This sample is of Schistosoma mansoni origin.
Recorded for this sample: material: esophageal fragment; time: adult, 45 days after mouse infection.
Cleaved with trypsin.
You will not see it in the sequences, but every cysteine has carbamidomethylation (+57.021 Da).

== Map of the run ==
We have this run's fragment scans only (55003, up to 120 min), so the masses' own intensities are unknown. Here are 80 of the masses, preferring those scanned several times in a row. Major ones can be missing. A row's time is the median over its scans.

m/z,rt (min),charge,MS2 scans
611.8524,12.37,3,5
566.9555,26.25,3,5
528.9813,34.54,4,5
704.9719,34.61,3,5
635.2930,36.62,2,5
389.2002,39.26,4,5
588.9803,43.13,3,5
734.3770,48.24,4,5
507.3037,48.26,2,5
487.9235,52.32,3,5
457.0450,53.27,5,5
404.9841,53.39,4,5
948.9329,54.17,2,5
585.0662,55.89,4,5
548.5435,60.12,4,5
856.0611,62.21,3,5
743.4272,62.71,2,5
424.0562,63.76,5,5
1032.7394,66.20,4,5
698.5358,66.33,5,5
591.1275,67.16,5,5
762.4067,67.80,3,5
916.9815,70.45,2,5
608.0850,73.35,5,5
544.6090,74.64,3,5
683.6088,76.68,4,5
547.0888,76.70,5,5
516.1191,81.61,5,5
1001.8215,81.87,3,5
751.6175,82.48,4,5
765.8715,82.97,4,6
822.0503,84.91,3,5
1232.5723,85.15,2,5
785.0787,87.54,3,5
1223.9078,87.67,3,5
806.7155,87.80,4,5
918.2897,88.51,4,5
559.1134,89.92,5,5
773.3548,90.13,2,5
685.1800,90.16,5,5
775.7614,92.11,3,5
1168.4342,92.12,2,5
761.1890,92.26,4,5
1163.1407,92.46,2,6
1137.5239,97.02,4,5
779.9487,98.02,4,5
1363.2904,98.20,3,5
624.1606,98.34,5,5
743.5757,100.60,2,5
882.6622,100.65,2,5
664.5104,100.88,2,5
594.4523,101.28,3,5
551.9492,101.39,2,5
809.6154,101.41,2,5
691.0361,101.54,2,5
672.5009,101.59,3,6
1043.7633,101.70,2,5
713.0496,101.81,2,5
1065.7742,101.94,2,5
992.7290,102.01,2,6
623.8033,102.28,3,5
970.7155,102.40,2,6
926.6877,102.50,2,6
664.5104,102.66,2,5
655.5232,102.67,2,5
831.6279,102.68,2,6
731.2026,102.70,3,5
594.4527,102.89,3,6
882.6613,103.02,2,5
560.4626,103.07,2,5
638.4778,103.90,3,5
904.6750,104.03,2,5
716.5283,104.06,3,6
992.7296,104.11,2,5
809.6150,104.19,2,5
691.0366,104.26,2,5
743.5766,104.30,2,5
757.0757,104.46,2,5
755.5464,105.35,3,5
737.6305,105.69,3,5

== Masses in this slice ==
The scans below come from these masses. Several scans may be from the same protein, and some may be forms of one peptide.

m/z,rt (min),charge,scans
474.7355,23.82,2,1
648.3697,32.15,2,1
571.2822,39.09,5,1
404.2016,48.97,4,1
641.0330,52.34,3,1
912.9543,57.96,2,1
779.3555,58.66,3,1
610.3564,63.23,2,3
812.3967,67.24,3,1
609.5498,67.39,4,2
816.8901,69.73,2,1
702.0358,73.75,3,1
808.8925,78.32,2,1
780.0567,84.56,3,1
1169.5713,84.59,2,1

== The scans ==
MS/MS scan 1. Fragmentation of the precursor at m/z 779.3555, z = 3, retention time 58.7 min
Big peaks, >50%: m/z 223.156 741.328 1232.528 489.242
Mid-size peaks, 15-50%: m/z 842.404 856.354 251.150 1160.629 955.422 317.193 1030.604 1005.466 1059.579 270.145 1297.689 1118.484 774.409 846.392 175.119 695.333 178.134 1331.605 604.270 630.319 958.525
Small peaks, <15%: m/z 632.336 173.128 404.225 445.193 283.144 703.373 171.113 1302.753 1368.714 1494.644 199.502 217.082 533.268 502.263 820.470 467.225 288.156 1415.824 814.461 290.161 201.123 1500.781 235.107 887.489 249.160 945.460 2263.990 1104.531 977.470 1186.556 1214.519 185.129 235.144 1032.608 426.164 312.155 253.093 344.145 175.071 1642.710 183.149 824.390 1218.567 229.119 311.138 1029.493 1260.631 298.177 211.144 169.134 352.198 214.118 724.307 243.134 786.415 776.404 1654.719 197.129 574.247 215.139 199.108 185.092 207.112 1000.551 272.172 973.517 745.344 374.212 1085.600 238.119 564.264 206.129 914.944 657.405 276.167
Assignment: HITDLDFYVNYVDHDGDAAR
Reliability: 0.99
Other contenders: none
Fragment assignments: 175.119 is y1; 197.129 is int. IT-H2O; 201.123 is int. DL-CO; 214.118 is int. VN; 215.139 is int. IT; 217.082 is int. TD; 223.156 is a2; 229.119 is int. DL; 251.150 is b2; 253.093 is int. DH; 283.144 is int. FY-CO; 311.138 is int. FY; 317.193 is y3; 344.145 is int. DLD; 352.198 is b3; 426.164 is int. DFY; 445.193 is int. TDLD; 467.225 is b4; 489.242 is y5; 604.270 is y6; 695.333 is b6; 724.307 is y7-NH3; 741.328 is y7; 824.390 is b7-H2O; 842.404 is b7; 856.354 is y8; 955.422 is y9; 977.470 is a8; 1005.466 is b8; 1104.531 is b9; 1118.484 is y10; 1214.519 is y11-H2O; 1218.567 is b10; 1232.528 is y11; 1331.605 is y12
Looks chimeric with: SSLYGPTEMAHTTAIAAVEAASR, charge 3, m/z 778.72; its peaks: 175.071 is b2; 288.156 is b3; 404.225 is y4; 533.268 is y5; 632.336 is y6; 703.373 is y7; 774.409 is y8; 887.489 is y9; 958.525 is y10; 1059.579 is y11; 1160.629 is y12; 1297.689 is y13; 1368.714 is y14

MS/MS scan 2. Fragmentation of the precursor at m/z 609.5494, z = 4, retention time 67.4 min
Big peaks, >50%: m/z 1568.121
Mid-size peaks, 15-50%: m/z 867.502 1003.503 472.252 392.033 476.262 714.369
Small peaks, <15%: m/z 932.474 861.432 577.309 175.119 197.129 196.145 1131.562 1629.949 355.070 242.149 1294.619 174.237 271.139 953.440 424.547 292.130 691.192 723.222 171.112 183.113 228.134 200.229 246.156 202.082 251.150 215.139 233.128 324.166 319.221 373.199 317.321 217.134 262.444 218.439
Assignment: GVNSDDAAALGAVYQAAFHTPGFR
Reliability: 0.90
Other contenders: none
Fragment assignments: 175.119 is y1; 228.134 is int. GAV; 242.149 is int. ALG; 271.139 is b3; 476.262 is y4; 577.309 is y5; 714.369 is y6; 861.432 is y7; 932.474 is y8; 953.440 is b11-H2O; 1003.503 is y9; 1131.562 is y10; 1294.619 is y11

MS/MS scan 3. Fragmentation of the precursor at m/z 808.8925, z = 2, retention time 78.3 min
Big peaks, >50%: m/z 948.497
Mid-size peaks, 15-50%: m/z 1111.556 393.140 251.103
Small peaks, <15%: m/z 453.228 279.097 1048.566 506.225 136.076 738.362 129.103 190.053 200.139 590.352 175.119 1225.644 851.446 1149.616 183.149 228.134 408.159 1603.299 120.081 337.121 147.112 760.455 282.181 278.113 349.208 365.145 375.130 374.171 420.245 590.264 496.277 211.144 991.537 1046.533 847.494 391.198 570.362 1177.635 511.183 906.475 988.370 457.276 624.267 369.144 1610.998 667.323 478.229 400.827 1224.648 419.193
Assignment: DYNLYPIAVDFMR
Reliability: 0.99
Other contenders: none
Fragment assignments: 120.081 is Imm-F; 136.076 is Imm-Y; 175.119 is y1; 183.149 is int. PI-CO; 200.139 is int. NL-CO; 211.144 is int. PI; 228.134 is int. NL; 251.103 is a2; 278.113 is int. YN; 279.097 is b2; 282.181 is int. PIA; 365.145 is a3; 375.130 is b3-H2O; 391.198 is int. YNL; 393.140 is b3; 453.228 is y3; 478.229 is a4; 496.277 is int. PIAVD; 506.225 is b4; 667.323 is y5; 738.362 is y6; 851.446 is y7; 948.497 is y8; 1111.556 is y9; 1224.648 is y10

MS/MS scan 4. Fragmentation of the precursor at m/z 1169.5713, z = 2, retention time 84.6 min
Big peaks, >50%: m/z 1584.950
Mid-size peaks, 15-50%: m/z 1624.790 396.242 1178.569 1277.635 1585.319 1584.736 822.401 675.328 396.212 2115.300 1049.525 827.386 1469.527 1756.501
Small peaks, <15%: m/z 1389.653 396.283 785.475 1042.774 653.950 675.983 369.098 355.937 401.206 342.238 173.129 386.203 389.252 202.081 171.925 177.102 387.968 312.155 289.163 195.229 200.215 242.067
Assignment: LSANSEIFAQVENLFNGEDLK
Reliability: 0.90
Other contenders: none
Fragment assignments: 173.129 is a2; 386.203 is b4; 675.328 is y6; 822.401 is y7; 1049.525 is y9; 1178.569 is y10; 1277.635 is y11

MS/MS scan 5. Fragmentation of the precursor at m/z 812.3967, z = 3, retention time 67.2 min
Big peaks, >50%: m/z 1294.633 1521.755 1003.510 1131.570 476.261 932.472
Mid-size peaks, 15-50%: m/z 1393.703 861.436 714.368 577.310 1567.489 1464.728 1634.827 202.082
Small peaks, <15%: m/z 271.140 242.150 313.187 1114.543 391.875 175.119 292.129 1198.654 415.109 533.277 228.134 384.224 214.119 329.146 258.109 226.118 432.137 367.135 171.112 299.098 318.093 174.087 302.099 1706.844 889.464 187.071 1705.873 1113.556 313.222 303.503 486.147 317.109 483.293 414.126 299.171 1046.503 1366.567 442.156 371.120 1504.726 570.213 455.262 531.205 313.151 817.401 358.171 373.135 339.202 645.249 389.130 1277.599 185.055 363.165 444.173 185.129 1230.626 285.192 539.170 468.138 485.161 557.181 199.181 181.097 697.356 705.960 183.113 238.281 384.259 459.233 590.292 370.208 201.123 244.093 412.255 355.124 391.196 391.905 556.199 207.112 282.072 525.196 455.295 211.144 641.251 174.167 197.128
Same neutral mass as scan 2, in a different charge state and at about the same time. Shared peaks include scan 2's y4, y5, y6, y7, y8, y9, y10 and y11.
Assignment: GVNSDDAAALGAVYQAAFHTPGFR
Reliability: 0.99
Other contenders: none
Fragment assignments: 171.112 is int. LG; 174.087 is int. NS-CO; 175.119 is y1; 185.129 is int. AL; 187.071 is int. DA; 202.082 is int. NS; 214.119 is int. VN; 228.134 is int. GAV; 242.150 is int. ALG; 258.109 is int. DAA; 271.140 is b3; 292.129 is int. YQ; 299.098 is int. NSD-H2O; 302.099 is int. DDA; 313.187 is int. AALG; 317.109 is int. NSD; 318.093 is int. SDD; 329.146 is int. DAAA; 358.171 is b4; 363.165 is int. YQA; 373.135 is int. DDAA; 389.130 is int. SDDA; 391.196 is int. VYQ; 432.137 is int. NSDD; 459.233 is y4-NH3; 476.261 is y4; 570.213 is b6-H2O; 577.310 is y5; 641.251 is b7-H2O; 697.356 is y12 2+; 714.368 is y6; 861.436 is y7; 932.472 is y8; 1003.510 is y9; 1113.556 is y10-H2O; 1114.543 is y10-NH3; 1131.570 is y10; 1277.599 is y11-NH3; 1294.633 is y11; 1393.703 is y12; 1464.728 is y13; 1504.726 is y14-NH3; 1521.755 is y14; 1705.873 is y16

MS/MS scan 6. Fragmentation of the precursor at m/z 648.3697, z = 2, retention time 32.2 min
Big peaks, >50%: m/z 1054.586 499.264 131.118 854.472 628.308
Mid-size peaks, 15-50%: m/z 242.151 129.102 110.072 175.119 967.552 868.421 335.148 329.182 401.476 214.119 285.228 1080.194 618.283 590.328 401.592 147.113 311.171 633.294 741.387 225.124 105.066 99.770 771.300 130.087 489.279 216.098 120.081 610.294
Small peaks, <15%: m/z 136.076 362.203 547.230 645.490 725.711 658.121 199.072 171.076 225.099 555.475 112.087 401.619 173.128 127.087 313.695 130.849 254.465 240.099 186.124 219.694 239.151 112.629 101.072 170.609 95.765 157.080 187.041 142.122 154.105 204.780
Assignment: IQSILIEHSQK
Reliability: 0.99
Other contenders: none
Fragment assignments: 101.072 is Imm-Q; 110.072 is Imm-H; 129.102 is y1-H2O; 130.087 is y1-NH3; 147.113 is y1; 216.098 is int. QS; 225.099 is int. HS; 225.124 is b2-NH3; 242.151 is b2; 311.171 is b3-H2O; 329.182 is b3; 362.203 is y3; 499.264 is y4; 610.294 is y5-H2O; 628.308 is y5; 741.387 is y6; 854.472 is y7; 967.552 is y8; 1054.586 is y9

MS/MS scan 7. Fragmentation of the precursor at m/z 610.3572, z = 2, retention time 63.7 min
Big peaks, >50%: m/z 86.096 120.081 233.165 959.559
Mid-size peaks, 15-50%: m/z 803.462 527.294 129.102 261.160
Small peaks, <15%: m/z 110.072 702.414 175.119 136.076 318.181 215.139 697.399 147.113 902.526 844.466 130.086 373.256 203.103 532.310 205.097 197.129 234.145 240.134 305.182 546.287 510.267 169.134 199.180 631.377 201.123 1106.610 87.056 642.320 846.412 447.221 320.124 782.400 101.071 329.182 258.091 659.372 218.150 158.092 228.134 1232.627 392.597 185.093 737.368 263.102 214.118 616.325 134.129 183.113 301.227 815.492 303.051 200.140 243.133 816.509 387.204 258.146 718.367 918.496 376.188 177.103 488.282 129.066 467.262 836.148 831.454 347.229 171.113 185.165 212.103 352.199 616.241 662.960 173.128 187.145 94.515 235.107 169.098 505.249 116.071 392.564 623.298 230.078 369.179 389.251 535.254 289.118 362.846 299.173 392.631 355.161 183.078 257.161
Assignment: LFGSLAVNLASK
Reliability: 0.99
Other contenders: none
Fragment assignments: 86.096 is Imm-L/I; 87.056 is Imm-N; 120.081 is Imm-F; 129.102 is y1-H2O; 130.086 is y1-NH3; 147.113 is y1; 171.113 is int. AV; 173.128 is int. SL-CO; 177.103 is int. FG-CO; 183.113 is int. SL-H2O; 200.140 is int. NL-CO; 201.123 is int. SL; 205.097 is int. FG; 214.118 is int. VN; 228.134 is int. NL; 233.165 is a2; 234.145 is y2; 240.134 is int. GSL-H2O; 258.146 is int. GSL; 261.160 is b2; 299.173 is int. NLA; 305.182 is y3; 318.181 is b3; 329.182 is int. GSLA; 387.204 is b4-H2O; 532.310 is y5; 631.377 is y6; 702.414 is y7; 815.492 is y8; 902.526 is y9; 959.559 is y10; 1106.610 is y11

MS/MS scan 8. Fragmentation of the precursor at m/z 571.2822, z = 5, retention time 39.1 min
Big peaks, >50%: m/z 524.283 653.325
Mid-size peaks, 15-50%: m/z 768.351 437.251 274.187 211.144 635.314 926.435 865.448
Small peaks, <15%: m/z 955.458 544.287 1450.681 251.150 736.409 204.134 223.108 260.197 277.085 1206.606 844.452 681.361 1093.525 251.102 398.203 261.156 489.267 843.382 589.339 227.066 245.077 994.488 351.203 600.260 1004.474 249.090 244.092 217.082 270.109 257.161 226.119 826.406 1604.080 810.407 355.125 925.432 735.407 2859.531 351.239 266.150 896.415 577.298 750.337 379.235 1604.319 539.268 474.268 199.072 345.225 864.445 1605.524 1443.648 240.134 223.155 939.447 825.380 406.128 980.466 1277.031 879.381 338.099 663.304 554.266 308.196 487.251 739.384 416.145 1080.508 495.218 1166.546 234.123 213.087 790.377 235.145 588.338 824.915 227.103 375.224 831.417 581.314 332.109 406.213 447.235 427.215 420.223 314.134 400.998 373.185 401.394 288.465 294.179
Assignment: APPLPGDKSDKDLHIEDQQDESYVR
Reliability: 0.90
Other contenders: none
Fragment assignments: 199.072 is int. ES-H2O; 211.144 is int. PL; 217.082 is int. ES; 223.108 is int. SY-CO; 223.155 is int. LH-CO; 227.066 is int. ED-H2O; 244.092 is int. DQ; 245.077 is int. ED; 251.102 is int. SY; 251.150 is int. LH; 257.161 is y2-NH3; 266.150 is b3; 270.109 is int. PGD; 274.187 is y2; 308.196 is int. PPL; 332.109 is int. DES; 351.239 is a4; 379.235 is b4; 398.203 is int. PGDK; 420.223 is y3-NH3; 437.251 is y3; 495.218 is int. HIED; 524.283 is y4; 577.298 is int. PPLPGD; 600.260 is int. PGDKSD; 635.314 is y5-H2O; 653.325 is y5; 750.337 is y6-H2O; 768.351 is y6; 825.380 is y21 3+; 879.381 is y7-NH3; 896.415 is y7

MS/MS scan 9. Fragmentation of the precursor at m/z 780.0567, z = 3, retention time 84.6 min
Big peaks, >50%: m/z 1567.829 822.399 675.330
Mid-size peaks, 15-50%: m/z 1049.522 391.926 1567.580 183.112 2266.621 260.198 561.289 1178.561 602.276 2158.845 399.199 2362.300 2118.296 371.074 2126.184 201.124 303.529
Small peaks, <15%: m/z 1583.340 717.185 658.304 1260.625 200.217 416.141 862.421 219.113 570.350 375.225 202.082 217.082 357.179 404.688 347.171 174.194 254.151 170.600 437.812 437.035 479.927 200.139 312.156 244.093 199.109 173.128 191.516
Same neutral mass as scan 4, in a different charge state and at about the same time. Shared peaks include that scan's y6, y7, y9 and y10.
Assignment: LSANSEIFAQVENLFNGEDLK
Reliability: 0.99
Other contenders: none
Fragment assignments: 173.128 is a2; 183.112 is b2-H2O; 201.124 is b2; 202.082 is int. NS; 217.082 is int. SE; 219.113 is int. FA; 244.093 is int. EN; 254.151 is b3-H2O; 260.198 is y2; 347.171 is int. FAQ; 357.179 is int. QVE; 375.225 is y3; 416.141 is int. NGED; 561.289 is y5; 602.276 is b6; 658.304 is y6-NH3; 675.330 is y6; 822.399 is y7; 862.421 is b8; 1049.522 is y9; 1178.561 is y10; 1260.625 is y11-NH3

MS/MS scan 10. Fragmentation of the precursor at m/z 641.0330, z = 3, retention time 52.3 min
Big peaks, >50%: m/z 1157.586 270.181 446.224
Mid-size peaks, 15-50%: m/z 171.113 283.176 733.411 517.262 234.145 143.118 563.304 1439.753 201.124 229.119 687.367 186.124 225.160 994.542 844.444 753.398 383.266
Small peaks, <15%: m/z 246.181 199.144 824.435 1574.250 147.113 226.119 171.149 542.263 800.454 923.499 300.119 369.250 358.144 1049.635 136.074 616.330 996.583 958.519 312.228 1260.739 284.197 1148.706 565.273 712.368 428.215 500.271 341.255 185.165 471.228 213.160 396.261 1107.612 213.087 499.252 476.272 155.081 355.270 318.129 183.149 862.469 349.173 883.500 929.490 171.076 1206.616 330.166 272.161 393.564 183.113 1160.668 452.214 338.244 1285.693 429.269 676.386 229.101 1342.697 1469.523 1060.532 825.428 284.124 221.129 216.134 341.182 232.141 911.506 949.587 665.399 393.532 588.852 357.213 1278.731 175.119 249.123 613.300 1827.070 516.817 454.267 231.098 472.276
Assignment: VAVVLPGKPMEIAVAPDSK
Reliability: 0.99
Other contenders: none
Fragment assignments: 143.118 is a2; 147.113 is y1; 155.081 is int. PG; 171.113 is b2; 171.149 is int. VV-CO; 185.165 is int. VL-CO; 186.124 is int. GK; 199.144 is int. VV; 213.087 is int. PD; 213.160 is int. VL; 216.134 is y2-H2O; 229.101 is int. PM; 234.145 is y2; 270.181 is b3; 283.176 is int. PGK; 284.124 is int. APD; 284.197 is int. IAV; 300.119 is int. PDS; 312.228 is int. VVL; 341.255 is a4; 349.173 is y3; 358.144 is int. PME; 369.250 is b4; 383.266 is int. AVVL; 396.261 is int. LPGK; 428.215 is y4-H2O; 446.224 is y4; 471.228 is int. PMEI; 499.252 is y5-H2O; 517.262 is y5; 542.263 is int. PMEIA; 616.330 is y6; 687.367 is y7; 800.454 is y8; 911.506 is y18 2+; 929.490 is y9; 1060.532 is y10; 1157.586 is y11; 1285.693 is y12; 1342.697 is y13; 1439.753 is y14

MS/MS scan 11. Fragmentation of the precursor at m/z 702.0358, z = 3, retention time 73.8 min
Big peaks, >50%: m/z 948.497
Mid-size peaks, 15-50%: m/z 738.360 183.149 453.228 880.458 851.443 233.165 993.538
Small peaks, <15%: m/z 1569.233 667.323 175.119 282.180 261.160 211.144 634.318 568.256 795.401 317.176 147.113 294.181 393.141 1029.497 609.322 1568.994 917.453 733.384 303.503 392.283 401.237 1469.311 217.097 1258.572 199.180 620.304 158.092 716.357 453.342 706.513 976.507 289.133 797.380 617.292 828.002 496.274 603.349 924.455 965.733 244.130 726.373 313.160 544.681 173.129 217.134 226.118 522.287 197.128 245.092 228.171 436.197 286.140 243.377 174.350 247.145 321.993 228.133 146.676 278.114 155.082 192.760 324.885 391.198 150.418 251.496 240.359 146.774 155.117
Relative to scan 3, the neutral mass is about 487.32 Da heavier. The peaks in common include that scan's y1, y3, y5, y6, y7 and y8. Moved by the same mass: scan 3's b3 to 880.458 (b7 here), b4 to 993.538 (b8 here).
Assignment: FIVKDYNLYPIAVDFMR
Reliability: 0.99
Other contenders: none
Fragment assignments: 158.092 is y1-NH3; 175.119 is y1; 183.149 is int. PI-CO; 211.144 is int. PI; 228.133 is int. NL; 228.171 is int. VK; 233.165 is a2; 244.130 is int. KD; 261.160 is b2; 278.114 is int. YN; 282.180 is int. PIA; 286.140 is int. AVD; 289.133 is y2-NH3; 391.198 is int. YNL; 393.141 is int. DYN; 436.197 is y3-NH3; 453.228 is y3; 496.274 is int. PIAVD; 568.256 is y4; 603.349 is b5; 667.323 is y5; 738.360 is y6; 851.443 is y7; 880.458 is b7; 948.497 is y8; 976.507 is b8-NH3; 993.538 is b8

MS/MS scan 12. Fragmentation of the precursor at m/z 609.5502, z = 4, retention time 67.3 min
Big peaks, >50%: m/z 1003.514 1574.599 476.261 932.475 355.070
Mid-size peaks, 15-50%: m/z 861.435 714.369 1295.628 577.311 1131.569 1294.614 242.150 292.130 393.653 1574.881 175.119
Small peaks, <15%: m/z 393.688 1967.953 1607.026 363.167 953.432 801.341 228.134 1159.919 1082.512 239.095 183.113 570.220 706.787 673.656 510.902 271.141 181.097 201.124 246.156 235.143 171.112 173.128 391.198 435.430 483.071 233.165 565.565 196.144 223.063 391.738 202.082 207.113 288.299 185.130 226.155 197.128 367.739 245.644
Same precursor as scan 2 and at about the same time. The peaks in common include that scan's y1, y4, y5, y6, y7, y8, y9 and y10.
Assignment: GVNSDDAAALGAVYQAAFHTPGFR
Reliability: 0.90
Other contenders: none
Fragment assignments: 171.112 is int. LG; 175.119 is y1; 185.130 is int. AL; 202.082 is int. NS; 228.134 is int. GAV; 242.150 is int. ALG; 271.141 is b3; 292.130 is int. YQ; 363.167 is int. YQA; 391.198 is int. VYQ; 476.261 is y4; 570.220 is b6-H2O; 577.311 is y5; 714.369 is y6; 801.341 is b9; 861.435 is y7; 932.475 is y8; 953.432 is b11-H2O; 1003.514 is y9; 1131.569 is y10

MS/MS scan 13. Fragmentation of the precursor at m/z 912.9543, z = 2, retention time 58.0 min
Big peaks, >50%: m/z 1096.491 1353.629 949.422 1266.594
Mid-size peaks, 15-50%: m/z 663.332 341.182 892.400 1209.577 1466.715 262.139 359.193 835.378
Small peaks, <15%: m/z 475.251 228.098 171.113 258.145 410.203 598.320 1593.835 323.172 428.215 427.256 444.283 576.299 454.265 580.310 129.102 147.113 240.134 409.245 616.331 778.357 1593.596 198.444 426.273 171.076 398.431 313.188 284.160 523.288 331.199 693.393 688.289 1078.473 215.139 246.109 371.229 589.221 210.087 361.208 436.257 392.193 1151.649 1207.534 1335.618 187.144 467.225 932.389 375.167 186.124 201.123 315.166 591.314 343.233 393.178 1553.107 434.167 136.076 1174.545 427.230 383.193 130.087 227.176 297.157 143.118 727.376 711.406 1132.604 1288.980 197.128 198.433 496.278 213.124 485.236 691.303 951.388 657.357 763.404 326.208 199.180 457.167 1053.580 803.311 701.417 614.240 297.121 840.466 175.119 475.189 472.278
Assignment: IGSTLSGLFGGGDSTNVDK
Reliability: 0.99
Other contenders: none
Fragment assignments: 129.102 is y1-H2O; 130.087 is y1-NH3; 143.118 is a2; 147.113 is y1; 171.113 is b2; 187.144 is int. TL-CO; 197.128 is int. TL-H2O; 201.123 is int. LS; 215.139 is int. TL; 228.098 is int. GST-H2O; 240.134 is b3-H2O; 246.109 is int. GST; 258.145 is b3; 262.139 is y2; 297.157 is int. TNV-H2O; 315.166 is int. TNV; 331.199 is a4; 341.182 is b4-H2O; 359.193 is b4; 361.208 is y3; 371.229 is int. LSGL; 444.283 is a5; 454.265 is b5-H2O; 472.278 is b5; 475.251 is y4; 576.299 is y5; 598.320 is b7-H2O; 616.331 is b7; 663.332 is y6; 711.406 is b8-H2O; 778.357 is y7; 835.378 is y8; 892.400 is y9; 932.389 is y10-NH3; 949.422 is y10; 1078.473 is y11-H2O; 1096.491 is y11; 1209.577 is y12; 1266.594 is y13; 1335.618 is y14-H2O; 1353.629 is y14; 1466.715 is y15

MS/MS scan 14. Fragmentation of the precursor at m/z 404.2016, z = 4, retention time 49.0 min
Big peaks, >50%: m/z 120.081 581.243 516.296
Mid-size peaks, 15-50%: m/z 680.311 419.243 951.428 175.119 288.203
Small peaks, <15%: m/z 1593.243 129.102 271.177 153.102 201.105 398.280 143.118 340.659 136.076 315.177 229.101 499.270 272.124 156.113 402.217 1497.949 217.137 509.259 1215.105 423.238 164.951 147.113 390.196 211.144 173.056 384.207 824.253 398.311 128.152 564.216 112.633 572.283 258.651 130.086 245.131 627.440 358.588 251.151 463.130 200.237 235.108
Assignment: HRDGDVVGDFPMLR
Reliability: 0.99
Other contenders: none
Fragment assignments: 120.081 is Imm-F; 173.056 is int. DG; 175.119 is y1; 201.105 is int. PM-CO; 217.137 is int. ML-CO; 229.101 is int. PM; 245.131 is int. ML; 258.651 is y4 2+; 271.177 is y2-NH3; 272.124 is int. GDV; 288.203 is y2; 340.659 is b6 2+; 390.196 is b7 2+; 402.217 is y3-NH3; 419.243 is y3; 499.270 is y4-NH3; 516.296 is y4; 564.216 is b5-NH3; 581.243 is b5; 680.311 is b6; 951.428 is b9

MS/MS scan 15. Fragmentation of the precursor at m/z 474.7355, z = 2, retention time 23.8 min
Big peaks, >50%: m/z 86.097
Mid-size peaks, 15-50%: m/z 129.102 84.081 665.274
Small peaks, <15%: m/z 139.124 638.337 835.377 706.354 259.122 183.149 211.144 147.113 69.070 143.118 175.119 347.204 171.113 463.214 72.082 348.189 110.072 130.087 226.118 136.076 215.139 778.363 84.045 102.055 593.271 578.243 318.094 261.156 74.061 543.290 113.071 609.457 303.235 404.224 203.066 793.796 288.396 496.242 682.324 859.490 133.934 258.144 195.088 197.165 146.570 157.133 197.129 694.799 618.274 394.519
Assignment: IGISDDSNK
Reliability: 0.99
Other contenders: none
Fragment assignments: 84.081 is Imm-K-NH3; 86.097 is Imm-L/I; 129.102 is y1-H2O; 130.087 is y1-NH3; 143.118 is a2; 147.113 is y1; 171.113 is b2; 203.066 is int. SD; 258.144 is int. GIS; 261.156 is y2; 318.094 is int. SDD; 348.189 is y3; 463.214 is y4; 578.243 is y5; 665.274 is y6; 778.363 is y7; 835.377 is y8

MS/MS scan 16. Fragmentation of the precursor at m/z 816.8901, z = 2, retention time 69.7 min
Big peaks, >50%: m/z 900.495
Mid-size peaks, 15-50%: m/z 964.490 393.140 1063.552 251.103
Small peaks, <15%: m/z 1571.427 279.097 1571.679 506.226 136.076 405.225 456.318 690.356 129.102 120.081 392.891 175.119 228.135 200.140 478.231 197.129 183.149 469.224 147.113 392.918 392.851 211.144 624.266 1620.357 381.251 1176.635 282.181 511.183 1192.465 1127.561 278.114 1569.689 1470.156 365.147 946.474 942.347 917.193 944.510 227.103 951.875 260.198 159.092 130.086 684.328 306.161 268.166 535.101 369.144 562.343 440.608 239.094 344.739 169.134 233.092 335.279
Against scan 3, the neutral mass is about 16.00 Da heavier. The peaks in common include that scan's b2, b3, b4 and y1. Moved by the same mass: scan 3's y3 to 469.224, y8 to 964.490, y9 to 1127.561.
Assignment: DYNLYPIAVDFM(+15.99)R
Reliability: 0.99
Other contenders: none
Fragment assignments: 120.081 is Imm-F; 136.076 is Imm-Y; 175.119 is y1; 251.103 is a2; 279.097 is b2; 282.181 is int. PIA; 365.147 is a3; 381.251 is int. PIAV; 393.140 is b3; 405.225 is y3-CH4SO; 469.224 is y3; 478.231 is a4; 506.226 is b4; 690.356 is y6-CH4SO; 900.495 is y8-CH4SO; 946.474 is y8-H2O; 964.490 is y8; 1063.552 is y9-CH4SO; 1127.561 is y9; 1176.635 is y10-CH4SO

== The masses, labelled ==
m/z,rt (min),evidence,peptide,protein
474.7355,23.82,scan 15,IGISDDSNK,Hypoxia up-regulated protein 1 (A0A5K4EHY0)
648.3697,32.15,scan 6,IQSILIEHSQK,Hypoxia up-regulated protein 1 (A0A5K4EHY0)
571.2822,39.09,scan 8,APPLPGDKSDKDLHIEDQQDESYVR,Hypoxia up-regulated protein 1 (A0A5K4EHY0)
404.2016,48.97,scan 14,HRDGDVVGDFPMLR,Hypoxia up-regulated protein 1 (A0A5K4EHY0)
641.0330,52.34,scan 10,VAVVLPGKPMEIAVAPDSK,Hypoxia up-regulated protein 1 (A0A5K4EHY0)
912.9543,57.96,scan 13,IGSTLSGLFGGGDSTNVDK,Hypoxia up-regulated protein 1 (A0A5K4EHY0)
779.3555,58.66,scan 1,HITDLDFYVNYVDHDGDAAR,Hypoxia up-regulated protein 1 (A0A5K4EHY0)
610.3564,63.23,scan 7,LFGSLAVNLASK,Hypoxia up-regulated protein 1 (A0A5K4EHY0)
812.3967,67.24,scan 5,GVNSDDAAALGAVYQAAFHTPGFR,Hypoxia up-regulated protein 1 (A0A5K4EHY0)
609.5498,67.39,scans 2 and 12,GVNSDDAAALGAVYQAAFHTPGFR,Hypoxia up-regulated protein 1 (A0A5K4EHY0)
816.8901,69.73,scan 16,DYNLYPIAVDFM(+15.99)R,Hypoxia up-regulated protein 1 (A0A5K4EHY0)
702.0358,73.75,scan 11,FIVKDYNLYPIAVDFMR,Hypoxia up-regulated protein 1 (A0A5K4EHY0)
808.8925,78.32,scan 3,DYNLYPIAVDFMR,Hypoxia up-regulated protein 1 (A0A5K4EHY0)
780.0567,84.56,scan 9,LSANSEIFAQVENLFNGEDLK,Hypoxia up-regulated protein 1 (A0A5K4EHY0)
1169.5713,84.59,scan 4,LSANSEIFAQVENLFNGEDLK,Hypoxia up-regulated protein 1 (A0A5K4EHY0)

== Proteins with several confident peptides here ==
- Scans 1, 2, 3, 4, 5, 6, 7, 8, 9, 10, 11, 12, 13, 14, 15 and 16: 12 peptides of Hypoxia up-regulated protein 1 (A0A5K4EHY0). These scans cover residues 32-50, 65-76, 235-248, 307-327, 377-387, 393-416, 420-461, 482-501, 559-567 and 575-593 of its 965 residues.